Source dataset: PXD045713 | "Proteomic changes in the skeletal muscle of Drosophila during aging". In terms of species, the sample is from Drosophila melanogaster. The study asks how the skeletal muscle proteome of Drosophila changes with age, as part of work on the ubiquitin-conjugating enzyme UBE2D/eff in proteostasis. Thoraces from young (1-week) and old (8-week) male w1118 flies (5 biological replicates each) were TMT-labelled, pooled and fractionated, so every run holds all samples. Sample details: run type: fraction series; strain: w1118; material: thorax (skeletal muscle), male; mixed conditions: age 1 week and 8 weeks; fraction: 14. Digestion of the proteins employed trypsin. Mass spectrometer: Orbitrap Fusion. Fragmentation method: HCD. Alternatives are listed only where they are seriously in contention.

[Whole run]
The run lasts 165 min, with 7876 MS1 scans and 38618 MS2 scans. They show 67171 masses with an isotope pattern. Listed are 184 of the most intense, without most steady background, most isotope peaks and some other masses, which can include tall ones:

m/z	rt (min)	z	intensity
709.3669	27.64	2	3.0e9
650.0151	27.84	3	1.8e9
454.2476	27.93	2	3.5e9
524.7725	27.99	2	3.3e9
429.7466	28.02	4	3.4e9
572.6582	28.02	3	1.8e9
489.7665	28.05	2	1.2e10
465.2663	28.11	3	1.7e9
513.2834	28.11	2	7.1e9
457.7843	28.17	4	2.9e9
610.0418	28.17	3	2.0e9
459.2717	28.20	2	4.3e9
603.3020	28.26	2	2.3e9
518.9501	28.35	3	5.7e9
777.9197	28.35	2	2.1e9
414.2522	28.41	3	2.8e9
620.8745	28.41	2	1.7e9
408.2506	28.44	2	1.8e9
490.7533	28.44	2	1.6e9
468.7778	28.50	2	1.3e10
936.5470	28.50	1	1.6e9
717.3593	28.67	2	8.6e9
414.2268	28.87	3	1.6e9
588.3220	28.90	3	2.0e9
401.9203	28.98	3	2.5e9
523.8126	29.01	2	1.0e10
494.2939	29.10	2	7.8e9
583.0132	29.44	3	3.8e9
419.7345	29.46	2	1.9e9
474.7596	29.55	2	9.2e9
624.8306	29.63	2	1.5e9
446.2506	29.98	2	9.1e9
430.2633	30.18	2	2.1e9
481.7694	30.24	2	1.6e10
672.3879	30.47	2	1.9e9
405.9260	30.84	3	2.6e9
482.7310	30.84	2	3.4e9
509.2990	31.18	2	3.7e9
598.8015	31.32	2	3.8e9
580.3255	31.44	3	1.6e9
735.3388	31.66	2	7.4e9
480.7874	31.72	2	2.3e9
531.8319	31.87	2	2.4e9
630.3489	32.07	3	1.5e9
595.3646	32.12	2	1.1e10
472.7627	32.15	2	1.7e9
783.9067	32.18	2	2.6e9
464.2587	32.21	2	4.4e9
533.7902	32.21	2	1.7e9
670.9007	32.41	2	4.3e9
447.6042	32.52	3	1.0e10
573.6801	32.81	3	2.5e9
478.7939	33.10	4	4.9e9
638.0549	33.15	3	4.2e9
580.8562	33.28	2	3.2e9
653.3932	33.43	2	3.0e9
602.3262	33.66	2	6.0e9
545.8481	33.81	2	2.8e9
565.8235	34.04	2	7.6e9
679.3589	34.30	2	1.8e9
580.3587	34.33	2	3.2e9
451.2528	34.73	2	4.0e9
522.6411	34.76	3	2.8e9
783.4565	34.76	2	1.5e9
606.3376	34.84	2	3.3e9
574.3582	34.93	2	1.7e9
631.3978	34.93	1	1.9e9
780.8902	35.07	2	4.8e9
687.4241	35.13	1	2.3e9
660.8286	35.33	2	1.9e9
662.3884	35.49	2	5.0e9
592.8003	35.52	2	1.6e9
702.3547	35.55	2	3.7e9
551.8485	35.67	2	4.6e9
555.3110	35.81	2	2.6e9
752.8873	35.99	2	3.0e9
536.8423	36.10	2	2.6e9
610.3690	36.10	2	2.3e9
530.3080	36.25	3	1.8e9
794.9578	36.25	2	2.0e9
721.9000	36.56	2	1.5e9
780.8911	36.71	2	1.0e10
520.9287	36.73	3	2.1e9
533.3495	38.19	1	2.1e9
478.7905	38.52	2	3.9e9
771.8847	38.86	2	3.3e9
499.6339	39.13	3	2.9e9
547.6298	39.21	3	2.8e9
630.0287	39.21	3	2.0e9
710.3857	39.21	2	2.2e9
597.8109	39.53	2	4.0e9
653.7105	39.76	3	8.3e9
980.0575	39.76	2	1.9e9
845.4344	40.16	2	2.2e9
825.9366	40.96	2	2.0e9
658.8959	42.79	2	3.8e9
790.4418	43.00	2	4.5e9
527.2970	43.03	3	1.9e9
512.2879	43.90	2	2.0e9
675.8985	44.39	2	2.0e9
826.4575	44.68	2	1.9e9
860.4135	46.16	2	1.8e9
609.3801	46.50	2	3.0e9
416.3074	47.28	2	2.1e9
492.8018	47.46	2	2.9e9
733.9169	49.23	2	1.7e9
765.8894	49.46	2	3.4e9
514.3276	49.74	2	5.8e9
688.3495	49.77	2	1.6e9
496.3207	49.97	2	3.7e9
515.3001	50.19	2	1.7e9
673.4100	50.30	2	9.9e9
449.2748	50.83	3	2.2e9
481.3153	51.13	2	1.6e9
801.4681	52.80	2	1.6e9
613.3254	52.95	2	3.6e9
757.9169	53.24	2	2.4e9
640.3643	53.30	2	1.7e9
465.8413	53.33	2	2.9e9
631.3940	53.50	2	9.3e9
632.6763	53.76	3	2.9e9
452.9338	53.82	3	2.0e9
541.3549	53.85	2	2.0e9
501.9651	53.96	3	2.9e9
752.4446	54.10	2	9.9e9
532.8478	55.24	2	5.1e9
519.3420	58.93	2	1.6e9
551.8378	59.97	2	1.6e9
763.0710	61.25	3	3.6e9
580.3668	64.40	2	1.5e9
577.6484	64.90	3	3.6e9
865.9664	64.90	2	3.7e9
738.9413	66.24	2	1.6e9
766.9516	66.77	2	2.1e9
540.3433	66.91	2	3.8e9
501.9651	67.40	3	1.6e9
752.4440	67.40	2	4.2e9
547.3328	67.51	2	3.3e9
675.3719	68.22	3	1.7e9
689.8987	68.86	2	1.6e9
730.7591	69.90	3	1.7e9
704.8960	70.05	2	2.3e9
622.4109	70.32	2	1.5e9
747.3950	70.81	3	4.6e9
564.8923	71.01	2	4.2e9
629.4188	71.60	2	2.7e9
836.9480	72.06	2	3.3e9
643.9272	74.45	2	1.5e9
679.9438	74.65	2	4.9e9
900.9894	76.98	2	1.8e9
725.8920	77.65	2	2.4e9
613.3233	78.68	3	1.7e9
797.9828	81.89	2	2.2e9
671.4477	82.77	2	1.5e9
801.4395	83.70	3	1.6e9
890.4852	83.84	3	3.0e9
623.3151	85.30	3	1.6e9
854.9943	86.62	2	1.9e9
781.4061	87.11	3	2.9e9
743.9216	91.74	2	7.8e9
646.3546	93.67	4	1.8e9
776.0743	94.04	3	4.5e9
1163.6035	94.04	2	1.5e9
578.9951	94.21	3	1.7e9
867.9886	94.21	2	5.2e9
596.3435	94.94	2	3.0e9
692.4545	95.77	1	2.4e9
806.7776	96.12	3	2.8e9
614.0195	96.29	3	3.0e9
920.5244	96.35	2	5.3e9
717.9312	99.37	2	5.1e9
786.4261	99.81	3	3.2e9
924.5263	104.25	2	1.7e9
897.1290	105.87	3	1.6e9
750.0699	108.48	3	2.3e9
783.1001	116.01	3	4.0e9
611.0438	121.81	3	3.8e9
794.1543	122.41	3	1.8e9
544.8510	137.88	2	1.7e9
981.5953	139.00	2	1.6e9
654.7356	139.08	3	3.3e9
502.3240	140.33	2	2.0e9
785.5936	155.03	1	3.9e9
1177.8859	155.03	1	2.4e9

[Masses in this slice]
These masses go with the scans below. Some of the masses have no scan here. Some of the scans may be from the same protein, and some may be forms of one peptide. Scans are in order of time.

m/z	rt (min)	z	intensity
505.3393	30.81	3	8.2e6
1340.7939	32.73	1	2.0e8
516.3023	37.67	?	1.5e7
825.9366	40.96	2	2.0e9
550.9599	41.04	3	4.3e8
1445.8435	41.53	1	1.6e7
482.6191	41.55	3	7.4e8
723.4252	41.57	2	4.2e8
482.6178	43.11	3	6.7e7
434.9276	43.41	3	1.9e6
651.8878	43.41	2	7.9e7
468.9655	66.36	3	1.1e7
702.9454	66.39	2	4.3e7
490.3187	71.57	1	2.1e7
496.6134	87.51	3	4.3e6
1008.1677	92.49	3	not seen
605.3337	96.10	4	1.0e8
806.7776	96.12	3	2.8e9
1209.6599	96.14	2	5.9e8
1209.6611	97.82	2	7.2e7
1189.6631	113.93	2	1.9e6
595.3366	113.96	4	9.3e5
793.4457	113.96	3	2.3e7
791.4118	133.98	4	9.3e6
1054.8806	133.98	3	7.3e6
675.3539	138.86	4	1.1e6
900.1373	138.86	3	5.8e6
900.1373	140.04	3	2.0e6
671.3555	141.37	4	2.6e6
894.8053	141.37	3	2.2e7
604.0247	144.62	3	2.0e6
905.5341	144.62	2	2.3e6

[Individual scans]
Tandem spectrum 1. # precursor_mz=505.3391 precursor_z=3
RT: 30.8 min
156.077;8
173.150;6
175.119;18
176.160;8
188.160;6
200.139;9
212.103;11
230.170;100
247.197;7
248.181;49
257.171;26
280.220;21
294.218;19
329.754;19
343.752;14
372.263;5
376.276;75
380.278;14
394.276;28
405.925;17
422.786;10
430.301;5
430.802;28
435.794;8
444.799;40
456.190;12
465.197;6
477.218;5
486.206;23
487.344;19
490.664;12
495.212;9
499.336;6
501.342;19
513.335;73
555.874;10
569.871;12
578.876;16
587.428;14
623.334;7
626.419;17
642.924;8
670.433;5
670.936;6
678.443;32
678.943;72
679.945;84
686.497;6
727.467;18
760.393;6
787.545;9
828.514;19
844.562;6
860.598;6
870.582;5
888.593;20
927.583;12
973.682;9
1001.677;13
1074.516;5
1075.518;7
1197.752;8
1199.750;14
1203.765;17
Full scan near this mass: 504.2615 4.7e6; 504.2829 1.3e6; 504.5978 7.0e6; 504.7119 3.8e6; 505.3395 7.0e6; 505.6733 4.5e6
Interpreted peaks: [(376.276, "y1"), (513.335, "y2"), (257.171, "y2²⁺"), (626.419, "y3"), (727.467, "y4"), (828.514, "y5"), (927.583, "y6"), (587.428, "b1"), (294.218, "b1²⁺"), (686.497, "b2"), (343.752, "b2²⁺"), (787.545, "b3"), (394.276, "b3²⁺"), (888.593, "b4"), (444.799, "b4²⁺"), (1001.677, "b5"), (501.342, "b5²⁺"), (569.871, "b6²⁺"), (870.582, "b4-H2O"), (435.794, "b4-H2O²⁺"), (860.598, "a4"), (973.682, "a5"), (499.336, "precursor-H2O³⁺"), (230.170, "cleaved tag")]
Proposed peptide: [TMT6plex]-K[TMT6plex]VTTIHK[TMT6plex] (0.99)
Protein: Isocitrate dehydrogenase (NAD(+)) 3 non-catalytic subunit gamma, isoform A (Idh3g, Q8MT18)

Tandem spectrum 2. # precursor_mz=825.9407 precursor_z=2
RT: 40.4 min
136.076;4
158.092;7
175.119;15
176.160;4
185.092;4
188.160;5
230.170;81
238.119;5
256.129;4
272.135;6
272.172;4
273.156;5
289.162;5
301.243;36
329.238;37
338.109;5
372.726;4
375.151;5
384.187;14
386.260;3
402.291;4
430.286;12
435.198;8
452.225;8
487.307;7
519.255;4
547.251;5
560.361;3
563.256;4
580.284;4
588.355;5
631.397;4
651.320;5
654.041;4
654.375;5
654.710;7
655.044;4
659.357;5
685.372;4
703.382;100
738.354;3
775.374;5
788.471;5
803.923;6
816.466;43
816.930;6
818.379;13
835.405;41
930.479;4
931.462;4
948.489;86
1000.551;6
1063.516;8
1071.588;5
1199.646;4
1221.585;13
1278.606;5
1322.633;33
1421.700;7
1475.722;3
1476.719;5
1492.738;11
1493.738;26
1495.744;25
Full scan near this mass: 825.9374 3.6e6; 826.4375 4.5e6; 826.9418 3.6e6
Interpreted peaks: [(175.119, "y1"), (289.162, "y3"), (452.225, "y4"), (580.284, "y5"), (651.320, "y6"), (738.354, "y7"), (835.405, "y8"), (948.489, "y9"), (1063.516, "y10"), (1221.585, "y12"), (1322.633, "y13"), (329.238, "b1"), (430.286, "b2"), (487.307, "b3"), (588.355, "b4"), (703.382, "b5"), (816.466, "b6"), (1000.551, "b8"), (1071.588, "b9"), (1199.646, "b10"), (158.092, "y1-NH3"), (272.135, "y3-NH3"), (435.198, "y4-NH3"), (563.256, "y5-NH3"), (818.379, "y8-NH3"), (930.479, "y9-H2O"), (931.462, "y9-NH3"), (685.372, "b5-H2O"), (301.243, "a1"), (402.291, "a2"), (560.361, "a4"), (788.471, "a6"), (816.930, "precursor-H2O²⁺"), (185.092, "PS internal"), (238.119, "PSA-H2O internal"), (256.129, "PSA internal"), (375.151, "TGTD internal"), (384.187, "PSAQ internal"), (547.251, "PSAQY internal"), (136.076, "imm Y"), (230.170, "cleaved tag")]
Proposed peptide: [TMT6plex]-VTGTDIPSAQYGGR (0.90)
Protein: Isocitrate dehydrogenase (NAD(+)) 3 non-catalytic subunit gamma, isoform A (Idh3g, Q8MT18)

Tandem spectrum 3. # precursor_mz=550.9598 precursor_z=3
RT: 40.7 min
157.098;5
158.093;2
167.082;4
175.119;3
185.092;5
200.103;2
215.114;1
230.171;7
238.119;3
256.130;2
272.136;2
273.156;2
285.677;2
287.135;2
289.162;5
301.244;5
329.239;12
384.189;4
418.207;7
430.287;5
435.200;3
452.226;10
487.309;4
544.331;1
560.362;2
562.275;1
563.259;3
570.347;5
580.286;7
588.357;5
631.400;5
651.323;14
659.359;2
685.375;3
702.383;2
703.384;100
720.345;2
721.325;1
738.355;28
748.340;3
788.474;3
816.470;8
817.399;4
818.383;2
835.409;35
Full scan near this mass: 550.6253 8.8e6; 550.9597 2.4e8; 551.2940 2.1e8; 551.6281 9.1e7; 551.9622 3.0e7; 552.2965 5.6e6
Same neutral mass as scan 2, in a different charge state and at about the same time. Recurring here: that scan's b6, y1, y3, y4, y5, y6, y7 and y8.
Interpreted peaks: [(175.119, "y1"), (289.162, "y3"), (452.226, "y4"), (580.286, "y5"), (651.323, "y6"), (738.355, "y7"), (835.409, "y8"), (418.207, "y8²⁺"), (329.239, "b1"), (430.287, "b2"), (487.309, "b3"), (588.357, "b4"), (703.384, "b5"), (816.470, "b6"), (158.093, "y1-NH3"), (215.114, "y2-NH3"), (272.136, "y3-NH3"), (435.200, "y4-NH3"), (563.259, "y5-NH3"), (720.345, "y7-H2O"), (721.325, "y7-NH3"), (817.399, "y8-H2O"), (818.383, "y8-NH3"), (570.347, "b4-H2O"), (685.375, "b5-H2O"), (301.244, "a1"), (560.362, "a4"), (788.474, "a6"), (157.098, "PS-CO internal"), (167.082, "PS-H2O internal"), (185.092, "PS internal"), (200.103, "AQ internal"), (238.119, "PSA-H2O internal"), (256.130, "PSA internal"), (287.135, "SAQ internal"), (384.189, "PSAQ internal"), (230.171, "cleaved tag")]
Proposed peptide: [TMT6plex]-VTGTDIPSAQYGGR (0.99)
Protein: Isocitrate dehydrogenase (NAD(+)) 3 non-catalytic subunit gamma, isoform A (Idh3g, Q8MT18)

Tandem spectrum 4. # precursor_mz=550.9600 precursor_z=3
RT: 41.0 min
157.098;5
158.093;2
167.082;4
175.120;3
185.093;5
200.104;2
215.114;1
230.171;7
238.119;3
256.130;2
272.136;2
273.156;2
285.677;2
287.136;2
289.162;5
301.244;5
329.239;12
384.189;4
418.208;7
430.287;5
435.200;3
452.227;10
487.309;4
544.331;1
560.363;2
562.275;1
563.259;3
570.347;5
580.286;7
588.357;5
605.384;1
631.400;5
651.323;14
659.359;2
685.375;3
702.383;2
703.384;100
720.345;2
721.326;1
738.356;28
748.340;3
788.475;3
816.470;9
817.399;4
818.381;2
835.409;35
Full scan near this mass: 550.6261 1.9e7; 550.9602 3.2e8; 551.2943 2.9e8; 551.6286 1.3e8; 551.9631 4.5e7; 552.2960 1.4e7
Same precursor as scan 3 and at about the same time. Shared peaks include scan 3's y1, y3, y4, y5, y6, y7, y8 and y8²⁺.
Interpreted peaks: [(175.120, "y1"), (289.162, "y3"), (452.227, "y4"), (580.286, "y5"), (651.323, "y6"), (738.356, "y7"), (835.409, "y8"), (418.208, "y8²⁺"), (329.239, "b1"), (430.287, "b2"), (487.309, "b3"), (588.357, "b4"), (703.384, "b5"), (816.470, "b6"), (158.093, "y1-NH3"), (215.114, "y2-NH3"), (272.136, "y3-NH3"), (435.200, "y4-NH3"), (563.259, "y5-NH3"), (720.345, "y7-H2O"), (721.326, "y7-NH3"), (817.399, "y8-H2O"), (818.381, "y8-NH3"), (570.347, "b4-H2O"), (685.375, "b5-H2O"), (301.244, "a1"), (560.363, "a4"), (788.475, "a6"), (157.098, "PS-CO internal"), (167.082, "PS-H2O internal"), (185.093, "PS internal"), (200.104, "AQ internal"), (238.119, "PSA-H2O internal"), (256.130, "PSA internal"), (287.136, "SAQ internal"), (384.189, "PSAQ internal"), (230.171, "cleaved tag")]
Proposed peptide: [TMT6plex]-VTGTDIPSAQYGGR (0.99)
Protein: Isocitrate dehydrogenase (NAD(+)) 3 non-catalytic subunit gamma, isoform A (Idh3g, Q8MT18)

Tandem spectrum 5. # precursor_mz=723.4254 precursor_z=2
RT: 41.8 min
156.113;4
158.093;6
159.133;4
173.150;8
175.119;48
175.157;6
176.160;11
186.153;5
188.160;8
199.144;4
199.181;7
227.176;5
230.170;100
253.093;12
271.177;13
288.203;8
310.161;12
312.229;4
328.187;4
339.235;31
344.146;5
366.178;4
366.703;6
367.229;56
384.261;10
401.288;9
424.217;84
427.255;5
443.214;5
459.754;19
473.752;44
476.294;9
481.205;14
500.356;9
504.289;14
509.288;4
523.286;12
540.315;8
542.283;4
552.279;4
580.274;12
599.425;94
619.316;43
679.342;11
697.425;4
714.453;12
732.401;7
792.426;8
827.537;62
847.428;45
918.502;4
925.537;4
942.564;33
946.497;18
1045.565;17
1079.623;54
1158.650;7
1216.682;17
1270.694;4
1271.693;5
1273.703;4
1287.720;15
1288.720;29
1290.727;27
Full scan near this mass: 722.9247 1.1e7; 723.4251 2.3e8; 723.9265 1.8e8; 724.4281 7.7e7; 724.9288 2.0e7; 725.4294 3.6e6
Interpreted peaks: [(175.119, "y1"), (288.203, "y2"), (401.288, "y3"), (500.356, "y4"), (599.425, "y5"), (714.453, "y6"), (827.537, "y7"), (942.564, "y8"), (1079.623, "y9"), (540.315, "y9²⁺"), (367.229, "b1"), (504.289, "b2"), (619.316, "b3"), (732.401, "b4"), (847.428, "b5"), (424.217, "b5²⁺"), (946.497, "b6"), (473.752, "b6²⁺"), (1045.565, "b7"), (523.286, "b7²⁺"), (1158.650, "b8"), (158.093, "y1-NH3"), (271.177, "y2-NH3"), (384.261, "y3-NH3"), (697.425, "y6-NH3"), (925.537, "y8-NH3"), (339.235, "a1"), (476.294, "a2"), (918.502, "a6"), (199.144, "VV internal"), (199.181, "LI-CO internal"), (227.176, "LI internal"), (253.093, "HD internal"), (312.229, "VVL internal"), (328.187, "IDV internal"), (344.146, "DID internal"), (366.178, "HDI internal"), (427.255, "IDVV internal"), (443.214, "DIDV internal"), (481.205, "HDID internal"), (230.170, "cleaved tag")]
Proposed peptide: [TMT6plex]-HHDIDVVLIR (0.99)
Protein: Isocitrate dehydrogenase (NAD(+)) 3 non-catalytic subunit gamma, isoform A (Idh3g, Q8MT18)

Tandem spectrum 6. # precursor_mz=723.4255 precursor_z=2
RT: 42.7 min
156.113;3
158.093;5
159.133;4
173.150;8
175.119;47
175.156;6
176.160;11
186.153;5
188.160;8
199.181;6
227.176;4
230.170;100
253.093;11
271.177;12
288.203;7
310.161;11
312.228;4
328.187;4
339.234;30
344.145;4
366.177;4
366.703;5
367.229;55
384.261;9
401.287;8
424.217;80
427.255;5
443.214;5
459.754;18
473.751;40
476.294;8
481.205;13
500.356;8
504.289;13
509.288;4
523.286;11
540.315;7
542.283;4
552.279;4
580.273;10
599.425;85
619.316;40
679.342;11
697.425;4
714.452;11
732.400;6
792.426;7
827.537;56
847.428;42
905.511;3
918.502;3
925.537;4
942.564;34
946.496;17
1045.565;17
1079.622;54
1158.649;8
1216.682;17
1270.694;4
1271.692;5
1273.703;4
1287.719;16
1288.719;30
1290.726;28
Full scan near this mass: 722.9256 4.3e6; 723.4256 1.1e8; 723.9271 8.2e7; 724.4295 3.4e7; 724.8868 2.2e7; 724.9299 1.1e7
The same precursor as scan 5. Recurring here: scan 5's y3, y4, y5, y6, y7, y8, y9 and y9²⁺.
Interpreted peaks: [(175.119, "y1"), (288.203, "y2"), (401.287, "y3"), (500.356, "y4"), (599.425, "y5"), (714.452, "y6"), (827.537, "y7"), (942.564, "y8"), (1079.622, "y9"), (540.315, "y9²⁺"), (367.229, "b1"), (504.289, "b2"), (619.316, "b3"), (732.400, "b4"), (847.428, "b5"), (424.217, "b5²⁺"), (946.496, "b6"), (473.751, "b6²⁺"), (1045.565, "b7"), (523.286, "b7²⁺"), (1158.649, "b8"), (158.093, "y1-NH3"), (271.177, "y2-NH3"), (384.261, "y3-NH3"), (697.425, "y6-NH3"), (925.537, "y8-NH3"), (339.234, "a1"), (476.294, "a2"), (918.502, "a6"), (199.181, "LI-CO internal"), (227.176, "LI internal"), (253.093, "HD internal"), (312.228, "VVL internal"), (328.187, "IDV internal"), (344.145, "DID internal"), (366.177, "HDI internal"), (427.255, "IDVV internal"), (443.214, "DIDV internal"), (481.205, "HDID internal"), (230.170, "cleaved tag")]
Proposed peptide: [TMT6plex]-HHDIDVVLIR (0.99)
Protein: Isocitrate dehydrogenase (NAD(+)) 3 non-catalytic subunit gamma, isoform A (Idh3g, Q8MT18)

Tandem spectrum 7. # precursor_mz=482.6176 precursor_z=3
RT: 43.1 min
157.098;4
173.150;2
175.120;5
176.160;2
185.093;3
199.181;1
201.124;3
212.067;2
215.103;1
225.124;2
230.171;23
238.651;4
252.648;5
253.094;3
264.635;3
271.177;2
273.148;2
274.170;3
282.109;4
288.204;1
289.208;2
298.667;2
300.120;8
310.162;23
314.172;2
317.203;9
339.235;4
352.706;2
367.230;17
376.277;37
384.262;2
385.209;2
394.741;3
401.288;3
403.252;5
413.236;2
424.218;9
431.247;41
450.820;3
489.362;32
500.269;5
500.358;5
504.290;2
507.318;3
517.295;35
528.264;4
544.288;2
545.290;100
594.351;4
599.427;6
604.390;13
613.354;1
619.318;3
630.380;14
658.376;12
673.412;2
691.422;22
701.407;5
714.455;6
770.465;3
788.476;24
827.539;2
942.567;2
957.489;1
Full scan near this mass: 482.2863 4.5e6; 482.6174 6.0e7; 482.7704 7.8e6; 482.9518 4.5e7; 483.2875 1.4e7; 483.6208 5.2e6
Same neutral mass as scan 5, in a different charge state. Shared peaks include scan 5's y1, y2, y3, y4, y5, y6, y7 and y8.
Interpreted peaks: [(175.120, "y1"), (288.204, "y2"), (401.288, "y3"), (500.358, "y4"), (599.427, "y5"), (714.455, "y6"), (827.539, "y7"), (942.567, "y8"), (367.230, "b1"), (504.290, "b2"), (252.648, "b2²⁺"), (619.318, "b3"), (310.162, "b3²⁺"), (424.218, "b5²⁺"), (271.177, "y2-NH3"), (384.262, "y3-NH3"), (339.235, "a1"), (230.171, "cleaved tag")]
Proposed peptide: [TMT6plex]-HHDIDVVLIR (0.99)
Protein: Isocitrate dehydrogenase (NAD(+)) 3 non-catalytic subunit gamma, isoform A (Idh3g, Q8MT18)
Looks chimeric with: [TMT6plex]-SNNLPSDIK[TMT6plex]/3 at m/z 482.62, with y1 376.277, b2 431.247, y2 489.362, b3 545.290, y3 604.390, b4 658.376, y4 691.422, y5 788.476, b7 957.489

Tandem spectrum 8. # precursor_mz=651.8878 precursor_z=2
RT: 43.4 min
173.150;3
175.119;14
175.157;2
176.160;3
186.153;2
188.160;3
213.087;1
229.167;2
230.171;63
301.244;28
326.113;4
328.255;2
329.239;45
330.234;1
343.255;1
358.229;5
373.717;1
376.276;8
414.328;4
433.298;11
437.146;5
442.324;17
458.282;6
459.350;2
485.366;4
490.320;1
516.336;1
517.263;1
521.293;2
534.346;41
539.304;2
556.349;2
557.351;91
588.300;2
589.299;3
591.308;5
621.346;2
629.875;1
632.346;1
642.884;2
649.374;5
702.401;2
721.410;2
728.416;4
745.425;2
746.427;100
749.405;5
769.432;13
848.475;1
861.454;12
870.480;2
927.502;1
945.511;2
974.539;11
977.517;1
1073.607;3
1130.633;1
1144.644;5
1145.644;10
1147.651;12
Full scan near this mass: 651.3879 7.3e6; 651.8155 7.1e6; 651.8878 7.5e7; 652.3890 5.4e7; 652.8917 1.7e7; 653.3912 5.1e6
Interpreted peaks: [(376.276, "y1"), (433.298, "y2"), (534.346, "y3"), (649.374, "y4"), (746.427, "y5"), (373.717, "y5²⁺"), (861.454, "y6"), (974.539, "y7"), (329.239, "b1"), (442.324, "b2"), (557.351, "b3"), (769.432, "b5"), (870.480, "b6"), (927.502, "b7"), (516.336, "y3-H2O"), (632.346, "y4-NH3"), (728.416, "y5-H2O"), (301.244, "a1"), (414.328, "a2"), (642.884, "precursor-H2O²⁺"), (213.087, "DP internal"), (230.171, "cleaved tag")]
Proposed peptide: [TMT6plex]-VIDPDTGK[TMT6plex] (0.99)
Protein: Luciferin 4-monooxygenase (Dmel\CG6178, Q9VCC6)

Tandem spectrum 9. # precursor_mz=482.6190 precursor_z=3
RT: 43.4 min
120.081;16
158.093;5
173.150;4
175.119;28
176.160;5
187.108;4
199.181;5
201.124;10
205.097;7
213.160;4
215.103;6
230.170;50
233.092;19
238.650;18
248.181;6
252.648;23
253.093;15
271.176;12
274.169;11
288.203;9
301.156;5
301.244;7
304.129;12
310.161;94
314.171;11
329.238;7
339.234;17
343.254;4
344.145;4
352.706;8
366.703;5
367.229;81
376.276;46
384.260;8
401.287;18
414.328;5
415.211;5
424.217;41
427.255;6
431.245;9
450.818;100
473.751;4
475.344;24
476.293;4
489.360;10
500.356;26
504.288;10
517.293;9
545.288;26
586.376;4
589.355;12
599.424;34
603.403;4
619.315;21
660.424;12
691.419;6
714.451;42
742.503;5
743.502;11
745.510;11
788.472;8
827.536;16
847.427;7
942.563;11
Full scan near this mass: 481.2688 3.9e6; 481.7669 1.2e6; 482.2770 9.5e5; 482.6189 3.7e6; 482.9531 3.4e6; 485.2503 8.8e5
Same neutral mass as scan 5, at another charge, but 2 min later. Recurring here: that scan's y1, y2, y3, y4, y5, y6, y7 and y8.
Interpreted peaks: [(175.119, "y1"), (288.203, "y2"), (401.287, "y3"), (500.356, "y4"), (599.424, "y5"), (714.451, "y6"), (827.536, "y7"), (942.563, "y8"), (367.229, "b1"), (504.288, "b2"), (252.648, "b2²⁺"), (619.315, "b3"), (310.161, "b3²⁺"), (366.703, "b4²⁺"), (847.427, "b5"), (424.217, "b5²⁺"), (473.751, "b6²⁺"), (158.093, "y1-NH3"), (271.176, "y2-NH3"), (384.260, "y3-NH3"), (301.156, "b3-H2O²⁺"), (415.211, "b5-H2O²⁺"), (339.234, "a1"), (476.293, "a2"), (187.108, "DV-CO internal"), (213.160, "VL internal"), (215.103, "DV internal"), (253.093, "HD internal"), (314.171, "DVV internal"), (344.145, "DID internal"), (427.255, "IDVV internal"), (230.170, "cleaved tag")]
Proposed peptide: [TMT6plex]-HHDIDVVLIR (0.99)
Protein: Isocitrate dehydrogenase (NAD(+)) 3 non-catalytic subunit gamma, isoform A (Idh3g, Q8MT18)

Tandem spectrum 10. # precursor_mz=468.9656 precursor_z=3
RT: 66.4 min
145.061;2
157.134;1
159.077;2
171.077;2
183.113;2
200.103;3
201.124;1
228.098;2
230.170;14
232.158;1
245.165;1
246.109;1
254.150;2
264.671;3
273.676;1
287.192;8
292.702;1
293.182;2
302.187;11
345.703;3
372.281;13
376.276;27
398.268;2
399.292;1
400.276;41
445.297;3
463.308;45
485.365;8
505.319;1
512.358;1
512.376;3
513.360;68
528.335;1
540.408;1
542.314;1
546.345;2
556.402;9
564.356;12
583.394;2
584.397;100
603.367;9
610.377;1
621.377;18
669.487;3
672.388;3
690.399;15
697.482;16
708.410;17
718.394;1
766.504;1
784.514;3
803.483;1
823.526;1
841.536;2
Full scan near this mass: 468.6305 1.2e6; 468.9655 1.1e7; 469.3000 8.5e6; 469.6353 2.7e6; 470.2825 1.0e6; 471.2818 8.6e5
Interpreted peaks: [(376.276, "y1"), (463.308, "y2"), (232.158, "y2²⁺"), (564.356, "y3"), (621.377, "y4"), (708.410, "y5"), (287.192, "b1"), (400.276, "b2"), (513.360, "b3"), (584.397, "b4"), (697.482, "b5"), (784.514, "b6"), (841.536, "b7"), (445.297, "y2-H2O"), (546.345, "y3-H2O"), (273.676, "y3-H2O²⁺"), (603.367, "y4-H2O"), (302.187, "y4-H2O²⁺"), (690.399, "y5-H2O"), (345.703, "y5-H2O²⁺"), (803.483, "y6-H2O"), (766.504, "b6-H2O"), (823.526, "b7-H2O"), (372.281, "a2"), (485.365, "a3"), (556.402, "a4"), (669.487, "a5"), (145.061, "SG internal"), (159.077, "GT internal"), (183.113, "LS-H2O internal"), (201.124, "LS internal"), (228.098, "SGT-H2O internal"), (246.109, "SGT internal"), (230.170, "cleaved tag")]
Proposed peptide: [TMT6plex]-GIIALSGTSK[TMT6plex] (0.99)
Protein: Luciferin 4-monooxygenase (Dmel\CG6178, Q9VCC6)

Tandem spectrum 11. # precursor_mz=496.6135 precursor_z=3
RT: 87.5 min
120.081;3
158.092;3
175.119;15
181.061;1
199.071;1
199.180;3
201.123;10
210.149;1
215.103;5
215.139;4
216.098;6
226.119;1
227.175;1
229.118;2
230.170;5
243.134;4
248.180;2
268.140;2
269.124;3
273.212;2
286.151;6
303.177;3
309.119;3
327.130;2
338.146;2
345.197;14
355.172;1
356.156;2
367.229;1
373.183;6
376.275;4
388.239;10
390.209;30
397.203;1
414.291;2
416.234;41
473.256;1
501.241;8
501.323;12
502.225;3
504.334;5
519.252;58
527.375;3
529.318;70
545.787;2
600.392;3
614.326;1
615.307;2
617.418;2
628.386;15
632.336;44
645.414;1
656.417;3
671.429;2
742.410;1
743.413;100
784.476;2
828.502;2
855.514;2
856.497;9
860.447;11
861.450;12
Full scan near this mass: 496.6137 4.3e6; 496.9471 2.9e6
Interpreted peaks: [(175.119, "y1"), (303.177, "y2"), (390.209, "y3"), (519.252, "y4"), (632.336, "y5"), (860.447, "y7"), (345.197, "b1"), (416.234, "b2"), (529.318, "b3"), (628.386, "b4"), (743.413, "b5"), (856.497, "b6"), (158.092, "y1-NH3"), (286.151, "y2-NH3"), (373.183, "y3-NH3"), (501.241, "y4-H2O"), (502.225, "y4-NH3"), (614.326, "y5-H2O"), (615.307, "y5-NH3"), (388.239, "a2"), (501.323, "a3"), (600.392, "a4"), (828.502, "a6"), (199.180, "II-CO internal"), (201.123, "DI-CO internal"), (215.103, "VD internal"), (215.139, "IE-CO internal"), (216.098, "SQ internal"), (227.175, "II internal"), (229.118, "DI internal"), (243.134, "IE internal"), (230.170, "cleaved tag"), (861.450, "y7 isotope")]
Proposed peptide: [TMT6plex]-DALVDIIESQR (0.99)
Protein: Intermembrane lipid transfer protein Vps13 (Vps13, A1Z713)

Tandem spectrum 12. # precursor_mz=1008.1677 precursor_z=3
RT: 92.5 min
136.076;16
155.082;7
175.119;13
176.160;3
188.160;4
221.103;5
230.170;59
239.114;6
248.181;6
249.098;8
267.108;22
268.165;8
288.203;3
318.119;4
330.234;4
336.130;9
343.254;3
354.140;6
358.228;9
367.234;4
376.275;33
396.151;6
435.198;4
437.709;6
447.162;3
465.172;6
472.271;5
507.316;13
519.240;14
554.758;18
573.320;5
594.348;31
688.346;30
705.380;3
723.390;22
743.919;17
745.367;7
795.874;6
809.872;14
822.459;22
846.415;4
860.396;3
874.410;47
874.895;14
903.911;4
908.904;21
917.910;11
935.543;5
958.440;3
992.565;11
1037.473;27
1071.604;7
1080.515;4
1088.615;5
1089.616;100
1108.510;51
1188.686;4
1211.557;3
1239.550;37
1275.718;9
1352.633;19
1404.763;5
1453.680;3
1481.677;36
Interpreted peaks: [(376.275, "y1"), (507.316, "y2"), (594.348, "y3"), (723.390, "y4"), (822.459, "y5"), (935.543, "y6"), (992.565, "y7"), (1089.616, "y8"), (1188.686, "y9"), (1275.718, "y10"), (1404.763, "y11"), (358.228, "b1"), (472.271, "b2"), (573.320, "b3"), (688.346, "b4"), (745.367, "b5"), (874.410, "b6"), (1037.473, "b7"), (1108.510, "b8"), (1239.550, "b9"), (1352.633, "b10"), (1481.677, "b11"), (809.872, "b12²⁺"), (917.910, "b14²⁺"), (705.380, "y4-H2O"), (1071.604, "y8-H2O"), (908.904, "b14-H2O²⁺"), (958.440, "b15-H2O²⁺"), (330.234, "a1"), (846.415, "a6"), (1080.515, "a8"), (1211.557, "a9"), (1453.680, "a11"), (155.082, "PG internal"), (239.114, "EH-CO internal"), (249.098, "EH-H2O internal"), (267.108, "EH internal"), (268.165, "PGI internal"), (336.130, "HES-H2O internal"), (354.140, "HES internal"), (367.234, "VPGI internal"), (396.151, "EHE internal"), (136.076, "imm Y"), (230.170, "cleaved tag")]
Proposed peptide: [TMT6plex]-QNTDGEYAMLEHESVPGIVESMK[TMT6plex] (0.99)
Protein: Isocitrate dehydrogenase (NAD(+)) 3 non-catalytic subunit gamma, isoform A (Idh3g, Q8MT18)

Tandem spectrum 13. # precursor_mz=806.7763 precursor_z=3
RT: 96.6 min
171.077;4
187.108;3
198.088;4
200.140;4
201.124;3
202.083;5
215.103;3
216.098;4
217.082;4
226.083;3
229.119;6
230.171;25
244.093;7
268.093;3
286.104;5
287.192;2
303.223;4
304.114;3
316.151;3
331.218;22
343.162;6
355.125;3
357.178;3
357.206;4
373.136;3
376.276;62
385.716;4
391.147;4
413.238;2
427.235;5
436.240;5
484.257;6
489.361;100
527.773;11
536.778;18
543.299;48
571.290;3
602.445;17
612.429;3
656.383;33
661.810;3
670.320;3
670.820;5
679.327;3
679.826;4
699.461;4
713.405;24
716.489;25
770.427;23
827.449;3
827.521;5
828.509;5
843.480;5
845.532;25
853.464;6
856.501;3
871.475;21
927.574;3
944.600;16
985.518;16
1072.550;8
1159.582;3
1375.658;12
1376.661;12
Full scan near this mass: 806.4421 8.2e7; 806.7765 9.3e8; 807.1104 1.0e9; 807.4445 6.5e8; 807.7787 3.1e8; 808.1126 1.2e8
Interpreted peaks: [(376.276, "y1"), (489.361, "y2"), (602.445, "y3"), (716.489, "y4"), (845.532, "y5"), (944.600, "y6"), (853.464, "y14²⁺"), (331.218, "b1"), (543.299, "b3"), (656.383, "b4"), (713.405, "b5"), (770.427, "b6"), (871.475, "b7"), (985.518, "b8"), (1072.550, "b9"), (1159.582, "b10"), (1375.658, "b12"), (699.461, "y4-NH3"), (827.521, "y5-H2O"), (828.509, "y5-NH3"), (927.574, "y6-NH3"), (303.223, "a1"), (843.480, "a7"), (187.108, "DV-CO internal"), (198.088, "TN-H2O internal"), (201.124, "DI-CO internal"), (202.083, "NS internal"), (215.103, "DV internal"), (216.098, "TN internal"), (217.082, "TD internal"), (226.083, "EN-H2O internal"), (229.119, "DI internal"), (244.093, "EN internal"), (286.104, "STD-H2O internal"), (304.114, "STD internal"), (316.151, "TDV internal"), (343.162, "VEN internal"), (357.178, "ENI internal"), (391.147, "SSTD internal"), (230.171, "cleaved tag"), (1376.661, "b12 isotope")]
Proposed peptide: [TMT6plex]-TPDIGGTNSSTDVVENILK[TMT6plex] (0.99)
Protein: Isocitrate dehydrogenase (NAD(+)) 3 non-catalytic subunit gamma, isoform A (Idh3g, Q8MT18)

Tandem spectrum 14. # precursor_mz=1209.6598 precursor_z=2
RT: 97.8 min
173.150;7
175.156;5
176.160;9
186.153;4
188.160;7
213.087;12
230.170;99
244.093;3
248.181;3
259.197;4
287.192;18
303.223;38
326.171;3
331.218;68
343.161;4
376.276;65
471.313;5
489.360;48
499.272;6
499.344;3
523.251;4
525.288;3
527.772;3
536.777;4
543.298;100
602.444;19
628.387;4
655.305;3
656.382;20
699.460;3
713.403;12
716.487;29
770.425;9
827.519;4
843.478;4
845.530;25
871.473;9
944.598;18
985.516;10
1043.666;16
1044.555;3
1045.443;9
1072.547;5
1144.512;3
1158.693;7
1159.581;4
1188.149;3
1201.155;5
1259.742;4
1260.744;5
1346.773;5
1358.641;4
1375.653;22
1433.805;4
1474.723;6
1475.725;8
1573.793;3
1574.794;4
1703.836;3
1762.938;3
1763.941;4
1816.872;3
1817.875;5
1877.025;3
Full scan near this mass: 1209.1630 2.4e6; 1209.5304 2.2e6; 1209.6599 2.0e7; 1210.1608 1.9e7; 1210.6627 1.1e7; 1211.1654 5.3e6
The same neutral mass as scan 13, at another charge. Shared peaks include scan 13's b10, b12, y1, y2, y3, y4, y5 and y6.
Interpreted peaks: [(376.276, "y1"), (489.360, "y2"), (602.444, "y3"), (716.487, "y4"), (845.530, "y5"), (944.598, "y6"), (1043.666, "y7"), (1158.693, "y8"), (1259.742, "y9"), (1346.773, "y10"), (1433.805, "y11"), (1762.938, "y15"), (1044.555, "y18²⁺"), (331.218, "b1"), (543.298, "b3"), (656.382, "b4"), (713.403, "b5"), (770.425, "b6"), (871.473, "b7"), (985.516, "b8"), (1072.547, "b9"), (1159.581, "b10"), (1375.653, "b12"), (1474.723, "b13"), (1573.793, "b14"), (1816.872, "b16"), (699.460, "y4-NH3"), (827.519, "y5-H2O"), (525.288, "b3-H2O"), (303.223, "a1"), (628.387, "a4"), (843.478, "a7"), (1201.155, "precursor-NH3²⁺"), (213.087, "PD internal"), (244.093, "EN internal"), (326.171, "PDI internal"), (343.161, "VEN internal"), (230.170, "cleaved tag"), (1260.744, "y9 isotope"), (1475.725, "b13 isotope"), (1574.794, "b14 isotope"), (1763.941, "y15 isotope"), (1817.875, "b16 isotope")]
Proposed peptide: [TMT6plex]-TPDIGGTNSSTDVVENILK[TMT6plex] (0.99)
Protein: Isocitrate dehydrogenase (NAD(+)) 3 non-catalytic subunit gamma, isoform A (Idh3g, Q8MT18)

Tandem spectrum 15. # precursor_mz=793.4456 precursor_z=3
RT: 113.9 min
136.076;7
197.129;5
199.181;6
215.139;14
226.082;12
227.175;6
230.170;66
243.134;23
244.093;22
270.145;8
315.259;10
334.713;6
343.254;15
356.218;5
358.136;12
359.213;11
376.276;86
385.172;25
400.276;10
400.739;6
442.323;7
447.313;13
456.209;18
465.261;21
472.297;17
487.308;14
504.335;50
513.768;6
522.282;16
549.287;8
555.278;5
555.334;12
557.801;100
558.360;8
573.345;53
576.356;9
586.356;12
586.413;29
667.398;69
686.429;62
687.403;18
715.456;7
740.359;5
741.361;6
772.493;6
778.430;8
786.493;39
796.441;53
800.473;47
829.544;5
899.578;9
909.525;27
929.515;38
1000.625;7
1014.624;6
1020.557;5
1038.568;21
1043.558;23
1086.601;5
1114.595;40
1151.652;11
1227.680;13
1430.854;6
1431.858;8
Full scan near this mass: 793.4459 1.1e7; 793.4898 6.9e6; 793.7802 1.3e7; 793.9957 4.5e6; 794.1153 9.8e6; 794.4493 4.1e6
Interpreted peaks: [(376.276, "y1"), (504.335, "y2"), (667.398, "y3"), (796.441, "y4"), (909.525, "y5"), (1038.568, "y6"), (1151.652, "y7"), (359.213, "b1"), (472.297, "b2"), (573.345, "b3"), (686.429, "b4"), (800.473, "b5"), (929.515, "b6"), (1043.558, "b7"), (1114.595, "b8"), (1227.680, "b9"), (487.308, "y2-NH3"), (778.430, "y4-H2O"), (1020.557, "y6-H2O"), (555.334, "b3-H2O"), (1086.601, "a8"), (197.129, "LT-H2O internal"), (199.181, "LL-CO internal"), (215.139, "LT internal"), (226.082, "NE-H2O internal"), (227.175, "LL internal"), (243.134, "LE internal"), (244.093, "NE internal"), (356.218, "LLE internal"), (358.136, "NEN internal"), (136.076, "imm Y"), (230.170, "cleaved tag")]
Proposed peptide: [TMT6plex]-ELTINENALLEIEYQK[TMT6plex] (0.99)
Protein: Intermembrane lipid transfer protein Vps13 (Vps13, A1Z713)

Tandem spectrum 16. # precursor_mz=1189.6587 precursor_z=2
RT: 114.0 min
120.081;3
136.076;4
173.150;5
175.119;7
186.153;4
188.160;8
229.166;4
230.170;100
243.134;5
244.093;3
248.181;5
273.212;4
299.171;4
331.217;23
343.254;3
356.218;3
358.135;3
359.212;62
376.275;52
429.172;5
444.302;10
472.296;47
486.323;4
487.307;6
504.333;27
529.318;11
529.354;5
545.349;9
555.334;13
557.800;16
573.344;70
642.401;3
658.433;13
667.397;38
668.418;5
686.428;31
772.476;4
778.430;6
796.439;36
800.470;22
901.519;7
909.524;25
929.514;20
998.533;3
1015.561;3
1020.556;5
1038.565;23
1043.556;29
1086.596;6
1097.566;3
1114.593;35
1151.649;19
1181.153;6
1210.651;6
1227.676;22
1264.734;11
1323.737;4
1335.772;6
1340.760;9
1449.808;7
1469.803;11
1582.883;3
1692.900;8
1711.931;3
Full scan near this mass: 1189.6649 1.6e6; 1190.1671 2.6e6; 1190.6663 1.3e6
Same neutral mass as scan 15, at another charge and at about the same time. Shared peaks include that scan's b9, y1, y2, y3, y4, y5, y6 and y7.
Interpreted peaks: [(376.275, "y1"), (504.333, "y2"), (667.397, "y3"), (796.439, "y4"), (909.524, "y5"), (1038.565, "y6"), (1151.649, "y7"), (1264.734, "y8"), (1335.772, "y9"), (1449.808, "y10"), (1692.900, "y12"), (359.212, "b1"), (472.296, "b2"), (573.344, "b3"), (686.428, "b4"), (800.470, "b5"), (929.514, "b6"), (1043.556, "b7"), (1114.593, "b8"), (1227.676, "b9"), (1340.760, "b10"), (1469.803, "b11"), (1582.883, "b12"), (1711.931, "b13"), (486.323, "y2-H2O"), (487.307, "y2-NH3"), (778.430, "y4-H2O"), (1020.556, "y6-H2O"), (555.334, "b3-H2O"), (668.418, "b4-H2O"), (1097.566, "b8-NH3"), (1210.651, "b9-NH3"), (1323.737, "b10-NH3"), (331.217, "a1"), (444.302, "a2"), (545.349, "a3"), (658.433, "a4"), (772.476, "a5"), (901.519, "a6"), (1015.561, "a7"), (1086.596, "a8"), (1181.153, "precursor-NH3²⁺"), (243.134, "LE internal"), (244.093, "NE internal"), (299.171, "NAL internal"), (356.218, "LLE internal"), (358.135, "NEN internal"), (429.172, "NENA internal"), (136.076, "imm Y"), (230.170, "cleaved tag")]
Proposed peptide: [TMT6plex]-ELTINENALLEIEYQK[TMT6plex] (0.90)
Protein: Intermembrane lipid transfer protein Vps13 (Vps13, A1Z713)

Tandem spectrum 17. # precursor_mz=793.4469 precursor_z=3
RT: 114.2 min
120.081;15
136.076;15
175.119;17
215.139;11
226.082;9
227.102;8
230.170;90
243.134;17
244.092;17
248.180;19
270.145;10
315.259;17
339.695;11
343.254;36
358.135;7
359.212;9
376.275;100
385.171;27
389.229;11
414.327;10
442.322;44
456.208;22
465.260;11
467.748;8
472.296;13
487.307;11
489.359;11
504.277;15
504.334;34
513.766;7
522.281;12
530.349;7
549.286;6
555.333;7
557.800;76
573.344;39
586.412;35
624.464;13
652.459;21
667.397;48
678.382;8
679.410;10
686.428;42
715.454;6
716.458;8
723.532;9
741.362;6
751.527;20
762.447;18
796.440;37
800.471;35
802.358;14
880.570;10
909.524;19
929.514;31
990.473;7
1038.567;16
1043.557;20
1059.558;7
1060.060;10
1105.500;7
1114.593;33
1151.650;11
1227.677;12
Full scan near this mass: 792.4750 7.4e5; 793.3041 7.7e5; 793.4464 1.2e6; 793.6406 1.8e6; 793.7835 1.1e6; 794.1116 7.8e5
The same precursor as scan 15 and at about the same time. The peaks in common include scan 15's b9, y1, y2, y3, y4, y5, y6 and y7.
Interpreted peaks: [(376.275, "y1"), (504.334, "y2"), (667.397, "y3"), (796.440, "y4"), (909.524, "y5"), (1038.567, "y6"), (1151.650, "y7"), (359.212, "b1"), (472.296, "b2"), (573.344, "b3"), (686.428, "b4"), (800.471, "b5"), (929.514, "b6"), (1043.557, "b7"), (1114.593, "b8"), (1227.677, "b9"), (487.307, "y2-NH3"), (555.333, "b3-H2O"), (215.139, "LT internal"), (226.082, "NE-H2O internal"), (243.134, "LE internal"), (244.092, "NE internal"), (358.135, "NEN internal"), (136.076, "imm Y"), (230.170, "cleaved tag")]
Proposed peptide: [TMT6plex]-ELTINENALLEIEYQK[TMT6plex] (0.99)
Protein: Intermembrane lipid transfer protein Vps13 (Vps13, A1Z713)

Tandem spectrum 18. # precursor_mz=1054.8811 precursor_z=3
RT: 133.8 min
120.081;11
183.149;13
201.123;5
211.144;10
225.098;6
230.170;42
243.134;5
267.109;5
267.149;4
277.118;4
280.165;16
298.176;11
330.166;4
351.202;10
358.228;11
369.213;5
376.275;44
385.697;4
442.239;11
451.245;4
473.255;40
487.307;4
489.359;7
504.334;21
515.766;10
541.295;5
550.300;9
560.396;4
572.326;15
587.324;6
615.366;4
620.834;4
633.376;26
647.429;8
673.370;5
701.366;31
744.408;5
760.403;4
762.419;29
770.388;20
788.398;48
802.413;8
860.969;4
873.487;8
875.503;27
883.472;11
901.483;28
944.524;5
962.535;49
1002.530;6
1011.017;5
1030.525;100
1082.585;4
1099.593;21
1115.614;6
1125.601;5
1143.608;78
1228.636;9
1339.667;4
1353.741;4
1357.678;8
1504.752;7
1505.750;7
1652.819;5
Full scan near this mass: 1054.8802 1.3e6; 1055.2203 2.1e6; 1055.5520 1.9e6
Interpreted peaks: [(376.275, "y1"), (504.334, "y2"), (633.376, "y3"), (762.419, "y4"), (875.503, "y5"), (962.535, "y6"), (1099.593, "y7"), (550.300, "y7²⁺"), (1228.636, "y8"), (1357.678, "y9"), (1504.752, "y10"), (358.228, "b1"), (473.255, "b2"), (572.326, "b3"), (701.366, "b4"), (788.398, "b5"), (901.483, "b6"), (1030.525, "b7"), (1143.608, "b8"), (1353.741, "b10"), (487.307, "y2-NH3"), (615.366, "y3-H2O"), (744.408, "y4-H2O"), (944.524, "y6-H2O"), (541.295, "y7-H2O²⁺"), (1339.667, "y9-H2O"), (770.388, "b5-H2O"), (883.472, "b6-H2O"), (1125.601, "b8-H2O"), (673.370, "a4"), (760.403, "a5"), (873.487, "a6"), (1002.530, "a7"), (1115.614, "a8"), (183.149, "LP-CO internal"), (201.123, "SI internal"), (211.144, "LP internal"), (225.098, "HS internal"), (243.134, "IE internal"), (267.109, "EH internal"), (277.118, "FE internal"), (280.165, "PLS-H2O internal"), (298.176, "PLS internal"), (330.166, "ESI internal"), (369.213, "PLSA internal"), (120.081, "imm F"), (230.170, "cleaved tag"), (1505.750, "y10 isotope")]
Proposed peptide: [TMT6plex]-QDVESIELPLSAFFEEHSLEEQK[TMT6plex] (0.99)
Protein: Intermembrane lipid transfer protein Vps13 (Vps13, A1Z713)

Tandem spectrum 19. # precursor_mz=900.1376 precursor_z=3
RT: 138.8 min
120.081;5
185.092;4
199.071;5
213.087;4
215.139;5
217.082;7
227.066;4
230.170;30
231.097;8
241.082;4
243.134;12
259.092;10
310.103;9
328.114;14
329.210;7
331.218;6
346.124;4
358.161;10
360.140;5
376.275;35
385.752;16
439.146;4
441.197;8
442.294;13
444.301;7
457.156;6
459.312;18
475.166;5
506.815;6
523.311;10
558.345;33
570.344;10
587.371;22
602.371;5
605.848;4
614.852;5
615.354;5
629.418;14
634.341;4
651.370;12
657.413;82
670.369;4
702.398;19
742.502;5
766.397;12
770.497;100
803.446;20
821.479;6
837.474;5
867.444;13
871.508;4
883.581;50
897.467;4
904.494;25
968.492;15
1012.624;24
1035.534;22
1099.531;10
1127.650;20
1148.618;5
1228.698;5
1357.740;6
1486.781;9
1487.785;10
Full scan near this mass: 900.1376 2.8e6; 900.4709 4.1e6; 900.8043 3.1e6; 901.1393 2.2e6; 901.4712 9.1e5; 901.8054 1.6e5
Interpreted peaks: [(376.275, "y1"), (523.311, "y2"), (651.370, "y3"), (766.397, "y4"), (867.444, "y5"), (968.492, "y6"), (1099.531, "y7"), (331.218, "b1"), (444.301, "b2"), (558.345, "b3"), (657.413, "b4"), (770.497, "b5"), (883.581, "b6"), (1012.624, "b7"), (1127.650, "b8"), (1228.698, "b9"), (1357.740, "b10"), (1486.781, "b11"), (459.312, "y2-CH4SO"), (587.371, "y3-CH4SO"), (634.341, "y3-NH3"), (702.398, "y4-CH4SO"), (803.446, "y5-CH4SO"), (904.494, "y6-CH4SO"), (1035.534, "y7-CH4SO"), (1148.618, "y8-CH4SO"), (629.418, "a4"), (742.502, "a5"), (199.071, "DT-H2O internal"), (213.087, "TE-H2O internal"), (215.139, "LE-CO internal"), (217.082, "DT internal"), (231.097, "TE internal"), (241.082, "EE-H2O internal"), (243.134, "LE internal"), (259.092, "EE internal"), (328.114, "EDT-H2O internal"), (346.124, "EDT internal"), (358.161, "LED internal"), (360.140, "TEE internal"), (475.166, "EDTE internal"), (230.170, "cleaved tag"), (1487.785, "b11 isotope")]
Proposed peptide: [TMT6plex]-TLNVILEDTEEIMTTDQM[Oxidation]K[TMT6plex] (0.99)
Protein: Intermembrane lipid transfer protein Vps13 (Vps13, A1Z713)

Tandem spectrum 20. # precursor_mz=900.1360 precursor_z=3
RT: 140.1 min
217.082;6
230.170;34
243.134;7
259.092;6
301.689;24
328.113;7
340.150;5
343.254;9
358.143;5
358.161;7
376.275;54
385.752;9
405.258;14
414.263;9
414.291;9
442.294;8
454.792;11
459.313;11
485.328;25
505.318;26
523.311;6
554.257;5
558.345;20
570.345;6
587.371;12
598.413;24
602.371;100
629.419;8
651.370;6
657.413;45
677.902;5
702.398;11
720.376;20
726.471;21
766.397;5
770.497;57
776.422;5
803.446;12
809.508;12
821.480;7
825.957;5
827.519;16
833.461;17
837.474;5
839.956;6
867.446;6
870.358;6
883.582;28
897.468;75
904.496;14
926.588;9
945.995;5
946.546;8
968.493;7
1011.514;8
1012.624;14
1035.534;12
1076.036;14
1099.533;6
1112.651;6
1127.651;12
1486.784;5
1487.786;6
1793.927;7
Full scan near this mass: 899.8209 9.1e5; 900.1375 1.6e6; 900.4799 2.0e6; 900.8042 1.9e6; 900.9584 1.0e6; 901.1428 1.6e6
Same precursor as scan 19. Shared peaks include that scan's b11, y1, y2, y3, y4, y5, y6 and y7.
Interpreted peaks: [(376.275, "y1"), (523.311, "y2"), (651.370, "y3"), (766.397, "y4"), (867.446, "y5"), (968.493, "y6"), (1099.533, "y7"), (558.345, "b3"), (657.413, "b4"), (770.497, "b5"), (883.582, "b6"), (1012.624, "b7"), (1127.651, "b8"), (1486.784, "b11"), (459.313, "y2-CH4SO"), (587.371, "y3-CH4SO"), (702.398, "y4-CH4SO"), (803.446, "y5-CH4SO"), (904.496, "y6-CH4SO"), (1035.534, "y7-CH4SO"), (629.419, "a4"), (340.150, "LED-H2O internal"), (358.161, "LED internal"), (230.170, "cleaved tag"), (1487.786, "b11 isotope")]
Proposed peptide: [TMT6plex]-TLNVILEDTEEIMTTDQM[Oxidation]K[TMT6plex] (0.99)
Protein: Intermembrane lipid transfer protein Vps13 (Vps13, A1Z713)

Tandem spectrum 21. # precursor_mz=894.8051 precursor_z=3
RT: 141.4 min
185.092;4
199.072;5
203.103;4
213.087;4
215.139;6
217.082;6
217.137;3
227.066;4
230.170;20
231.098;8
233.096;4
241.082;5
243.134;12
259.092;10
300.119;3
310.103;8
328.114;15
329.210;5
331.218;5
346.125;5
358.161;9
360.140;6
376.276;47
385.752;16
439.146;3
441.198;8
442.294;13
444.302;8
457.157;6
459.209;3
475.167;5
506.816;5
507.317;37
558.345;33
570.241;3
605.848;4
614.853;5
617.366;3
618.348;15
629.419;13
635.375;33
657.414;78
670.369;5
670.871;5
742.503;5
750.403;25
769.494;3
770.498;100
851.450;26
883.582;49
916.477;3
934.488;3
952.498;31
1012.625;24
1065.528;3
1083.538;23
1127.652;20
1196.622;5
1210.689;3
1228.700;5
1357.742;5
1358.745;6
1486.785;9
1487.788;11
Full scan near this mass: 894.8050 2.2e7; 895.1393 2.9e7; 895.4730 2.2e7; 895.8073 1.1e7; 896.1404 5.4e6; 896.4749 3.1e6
Against scan 20, this peptide measures about 15.99 Da lighter. Recurring here: that scan's b3, b4, b5, b6, b7, b8, b11 and y1. Shifted by that mass: scan 20's y2 to 507.317, y3 to 635.375, y4 to 750.403, y5 to 851.450, y6 to 952.498.
Interpreted peaks: [(376.276, "y1"), (507.317, "y2"), (635.375, "y3"), (750.403, "y4"), (851.450, "y5"), (952.498, "y6"), (1083.538, "y7"), (1196.622, "y8"), (331.218, "b1"), (444.302, "b2"), (558.345, "b3"), (657.414, "b4"), (770.498, "b5"), (883.582, "b6"), (1012.625, "b7"), (1127.652, "b8"), (1228.700, "b9"), (1357.742, "b10"), (1486.785, "b11"), (617.366, "y3-H2O"), (618.348, "y3-NH3"), (934.488, "y6-H2O"), (1065.528, "y7-H2O"), (1210.689, "b9-H2O"), (629.419, "a4"), (742.503, "a5"), (185.092, "TT-H2O internal"), (199.072, "DT-H2O internal"), (203.103, "TT internal"), (213.087, "TE-H2O internal"), (215.139, "LE-CO internal"), (217.082, "DT internal"), (231.098, "TE internal"), (233.096, "MT internal"), (241.082, "EE-H2O internal"), (243.134, "LE internal"), (259.092, "EE internal"), (328.114, "EDT-H2O internal"), (346.125, "EDT internal"), (358.161, "LED internal"), (360.140, "TEE internal"), (459.209, "LEDT internal"), (475.167, "EDTE internal"), (230.170, "cleaved tag"), (1358.745, "b10 isotope"), (1487.788, "b11 isotope")]
Proposed peptide: [TMT6plex]-TLNVILEDTEEIMTTDQMK[TMT6plex] (0.99)
Protein: Intermembrane lipid transfer protein Vps13 (Vps13, A1Z713)

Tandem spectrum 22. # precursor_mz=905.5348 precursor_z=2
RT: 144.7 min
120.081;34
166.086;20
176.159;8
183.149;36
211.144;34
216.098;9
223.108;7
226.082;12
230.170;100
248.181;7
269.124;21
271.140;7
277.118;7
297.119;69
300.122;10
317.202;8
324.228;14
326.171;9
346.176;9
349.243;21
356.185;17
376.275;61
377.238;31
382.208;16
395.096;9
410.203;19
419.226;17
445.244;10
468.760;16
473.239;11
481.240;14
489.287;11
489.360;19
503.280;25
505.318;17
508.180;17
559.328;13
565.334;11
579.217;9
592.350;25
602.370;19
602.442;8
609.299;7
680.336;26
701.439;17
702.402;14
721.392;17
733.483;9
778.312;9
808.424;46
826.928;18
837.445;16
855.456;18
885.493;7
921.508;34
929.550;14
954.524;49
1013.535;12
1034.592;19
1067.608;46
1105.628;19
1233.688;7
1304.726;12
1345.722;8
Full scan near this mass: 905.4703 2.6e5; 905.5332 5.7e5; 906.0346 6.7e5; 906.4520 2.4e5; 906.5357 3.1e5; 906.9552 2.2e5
Interpreted peaks: [(376.275, "y1"), (489.360, "y2"), (602.442, "y3"), (733.483, "y4"), (377.238, "b1"), (702.402, "b4"), (349.243, "a1"), (120.081, "imm F"), (230.170, "cleaved tag")]
Proposed peptide: [TMT6plex]-FPIDFDLMILK[TMT6plex] (0.99)
Protein: Intermembrane lipid transfer protein Vps13 (Vps13, A1Z713)

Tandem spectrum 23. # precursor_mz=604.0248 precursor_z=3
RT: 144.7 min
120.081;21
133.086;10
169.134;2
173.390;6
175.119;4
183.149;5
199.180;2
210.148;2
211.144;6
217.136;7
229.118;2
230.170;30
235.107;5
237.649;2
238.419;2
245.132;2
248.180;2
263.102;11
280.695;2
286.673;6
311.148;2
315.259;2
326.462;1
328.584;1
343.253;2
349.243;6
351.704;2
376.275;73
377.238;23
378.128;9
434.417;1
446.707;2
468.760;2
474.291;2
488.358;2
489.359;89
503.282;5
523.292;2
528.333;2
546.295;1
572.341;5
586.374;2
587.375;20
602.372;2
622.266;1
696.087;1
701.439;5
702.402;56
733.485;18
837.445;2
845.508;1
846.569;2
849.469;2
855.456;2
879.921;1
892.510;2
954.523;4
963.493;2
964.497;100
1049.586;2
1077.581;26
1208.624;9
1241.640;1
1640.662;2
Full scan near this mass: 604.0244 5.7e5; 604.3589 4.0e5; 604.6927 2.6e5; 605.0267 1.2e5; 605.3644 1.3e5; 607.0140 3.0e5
Same neutral mass as scan 22, in a different charge state and at about the same time. The peaks in common include scan 22's b1, b4, y1, y2 and y4.
Interpreted peaks: [(376.275, "y1"), (489.359, "y2"), (733.485, "y4"), (846.569, "y5"), (377.238, "b1"), (474.291, "b2"), (587.375, "b3"), (702.402, "b4"), (849.469, "b5"), (964.497, "b6"), (1077.581, "b7"), (1208.624, "b8"), (349.243, "a1"), (1049.586, "a7"), (183.149, "PI-CO internal"), (211.144, "PI internal"), (217.136, "LM-CO internal"), (229.118, "ID internal"), (235.107, "DF-CO internal"), (245.132, "LM internal"), (263.102, "DF internal"), (378.128, "DFD internal"), (120.081, "imm F"), (230.170, "cleaved tag")]
Proposed peptide: [TMT6plex]-FPIDFDLMILK[TMT6plex] (0.99)
Protein: Intermembrane lipid transfer protein Vps13 (Vps13, A1Z713)

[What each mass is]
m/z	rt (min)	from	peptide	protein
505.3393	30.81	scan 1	[TMT6plex]-K[TMT6plex]VTTIHK[TMT6plex]	Idh3g
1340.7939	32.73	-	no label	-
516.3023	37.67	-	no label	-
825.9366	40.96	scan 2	[TMT6plex]-VTGTDIPSAQYGGR	Idh3g
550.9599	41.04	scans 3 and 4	[TMT6plex]-VTGTDIPSAQYGGR	Idh3g
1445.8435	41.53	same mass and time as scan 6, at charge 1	[TMT6plex]-HHDIDVVLIR	Idh3g
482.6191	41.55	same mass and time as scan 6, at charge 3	[TMT6plex]-HHDIDVVLIR	Idh3g
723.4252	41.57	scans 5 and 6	[TMT6plex]-HHDIDVVLIR	Idh3g
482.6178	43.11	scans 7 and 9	[TMT6plex]-HHDIDVVLIR	Idh3g
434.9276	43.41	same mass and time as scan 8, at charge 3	[TMT6plex]-VIDPDTGK[TMT6plex]	Luciferin 4-monooxygenase (Q9VCC6)
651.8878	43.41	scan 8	[TMT6plex]-VIDPDTGK[TMT6plex]	Luciferin 4-monooxygenase (Q9VCC6)
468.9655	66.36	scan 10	[TMT6plex]-GIIALSGTSK[TMT6plex]	Luciferin 4-monooxygenase (Q9VCC6)
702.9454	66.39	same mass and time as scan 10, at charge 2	[TMT6plex]-GIIALSGTSK[TMT6plex]	Luciferin 4-monooxygenase (Q9VCC6)
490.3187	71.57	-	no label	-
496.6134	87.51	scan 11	[TMT6plex]-DALVDIIESQR	Vps13
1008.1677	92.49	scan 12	[TMT6plex]-QNTDGEYAMLEHESVPGIVESMK[TMT6plex]	Idh3g
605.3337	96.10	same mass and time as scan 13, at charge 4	[TMT6plex]-TPDIGGTNSSTDVVENILK[TMT6plex]	Idh3g
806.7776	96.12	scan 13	[TMT6plex]-TPDIGGTNSSTDVVENILK[TMT6plex]	Idh3g
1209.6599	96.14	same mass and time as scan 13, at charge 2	[TMT6plex]-TPDIGGTNSSTDVVENILK[TMT6plex]	Idh3g
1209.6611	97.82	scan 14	[TMT6plex]-TPDIGGTNSSTDVVENILK[TMT6plex]	Idh3g
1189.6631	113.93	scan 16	[TMT6plex]-ELTINENALLEIEYQK[TMT6plex]	Vps13
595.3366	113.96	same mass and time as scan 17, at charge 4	[TMT6plex]-ELTINENALLEIEYQK[TMT6plex]	Vps13
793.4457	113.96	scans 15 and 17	[TMT6plex]-ELTINENALLEIEYQK[TMT6plex]	Vps13
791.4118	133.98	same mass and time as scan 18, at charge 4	[TMT6plex]-QDVESIELPLSAFFEEHSLEEQK[TMT6plex]	Vps13
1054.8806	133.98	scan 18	[TMT6plex]-QDVESIELPLSAFFEEHSLEEQK[TMT6plex]	Vps13
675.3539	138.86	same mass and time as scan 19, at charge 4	[TMT6plex]-TLNVILEDTEEIMTTDQM[Oxidation]K[TMT6plex]	Vps13
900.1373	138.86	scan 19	[TMT6plex]-TLNVILEDTEEIMTTDQM[Oxidation]K[TMT6plex]	Vps13
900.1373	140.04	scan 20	[TMT6plex]-TLNVILEDTEEIMTTDQM[Oxidation]K[TMT6plex]	Vps13
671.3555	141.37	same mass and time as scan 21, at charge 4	[TMT6plex]-TLNVILEDTEEIMTTDQMK[TMT6plex]	Vps13
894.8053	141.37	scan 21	[TMT6plex]-TLNVILEDTEEIMTTDQMK[TMT6plex]	Vps13
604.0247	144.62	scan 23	[TMT6plex]-FPIDFDLMILK[TMT6plex]	Vps13
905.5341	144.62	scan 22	[TMT6plex]-FPIDFDLMILK[TMT6plex]	Vps13

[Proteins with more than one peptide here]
- Scans 1, 2, 3, 4, 5, 6, 7, 9, 12, 13 and 14: 5 peptides of Isocitrate dehydrogenase (NAD(+)) 3 non-catalytic subunit gamma, isoform A (Idh3g, Q8MT18). These scans cover residues 44-57, 161-193, 218-224 and 366-384 of its 402 residues.
- Scans 8 and 10: 2 peptides of Luciferin 4-monooxygenase (Dmel\CG6178, Q9VCC6). These scans cover residues 150-159 and 372-379 of its 544 residues.
- Scans 11, 15, 16, 17, 18, 19, 20, 21, 22 and 23: 5 peptides of Intermembrane lipid transfer protein Vps13 (Vps13, A1Z713). These scans cover residues 1064-1082, 2711-2726, 2745-2755, 2882-2904 and 3295-3305 of its 3321 residues.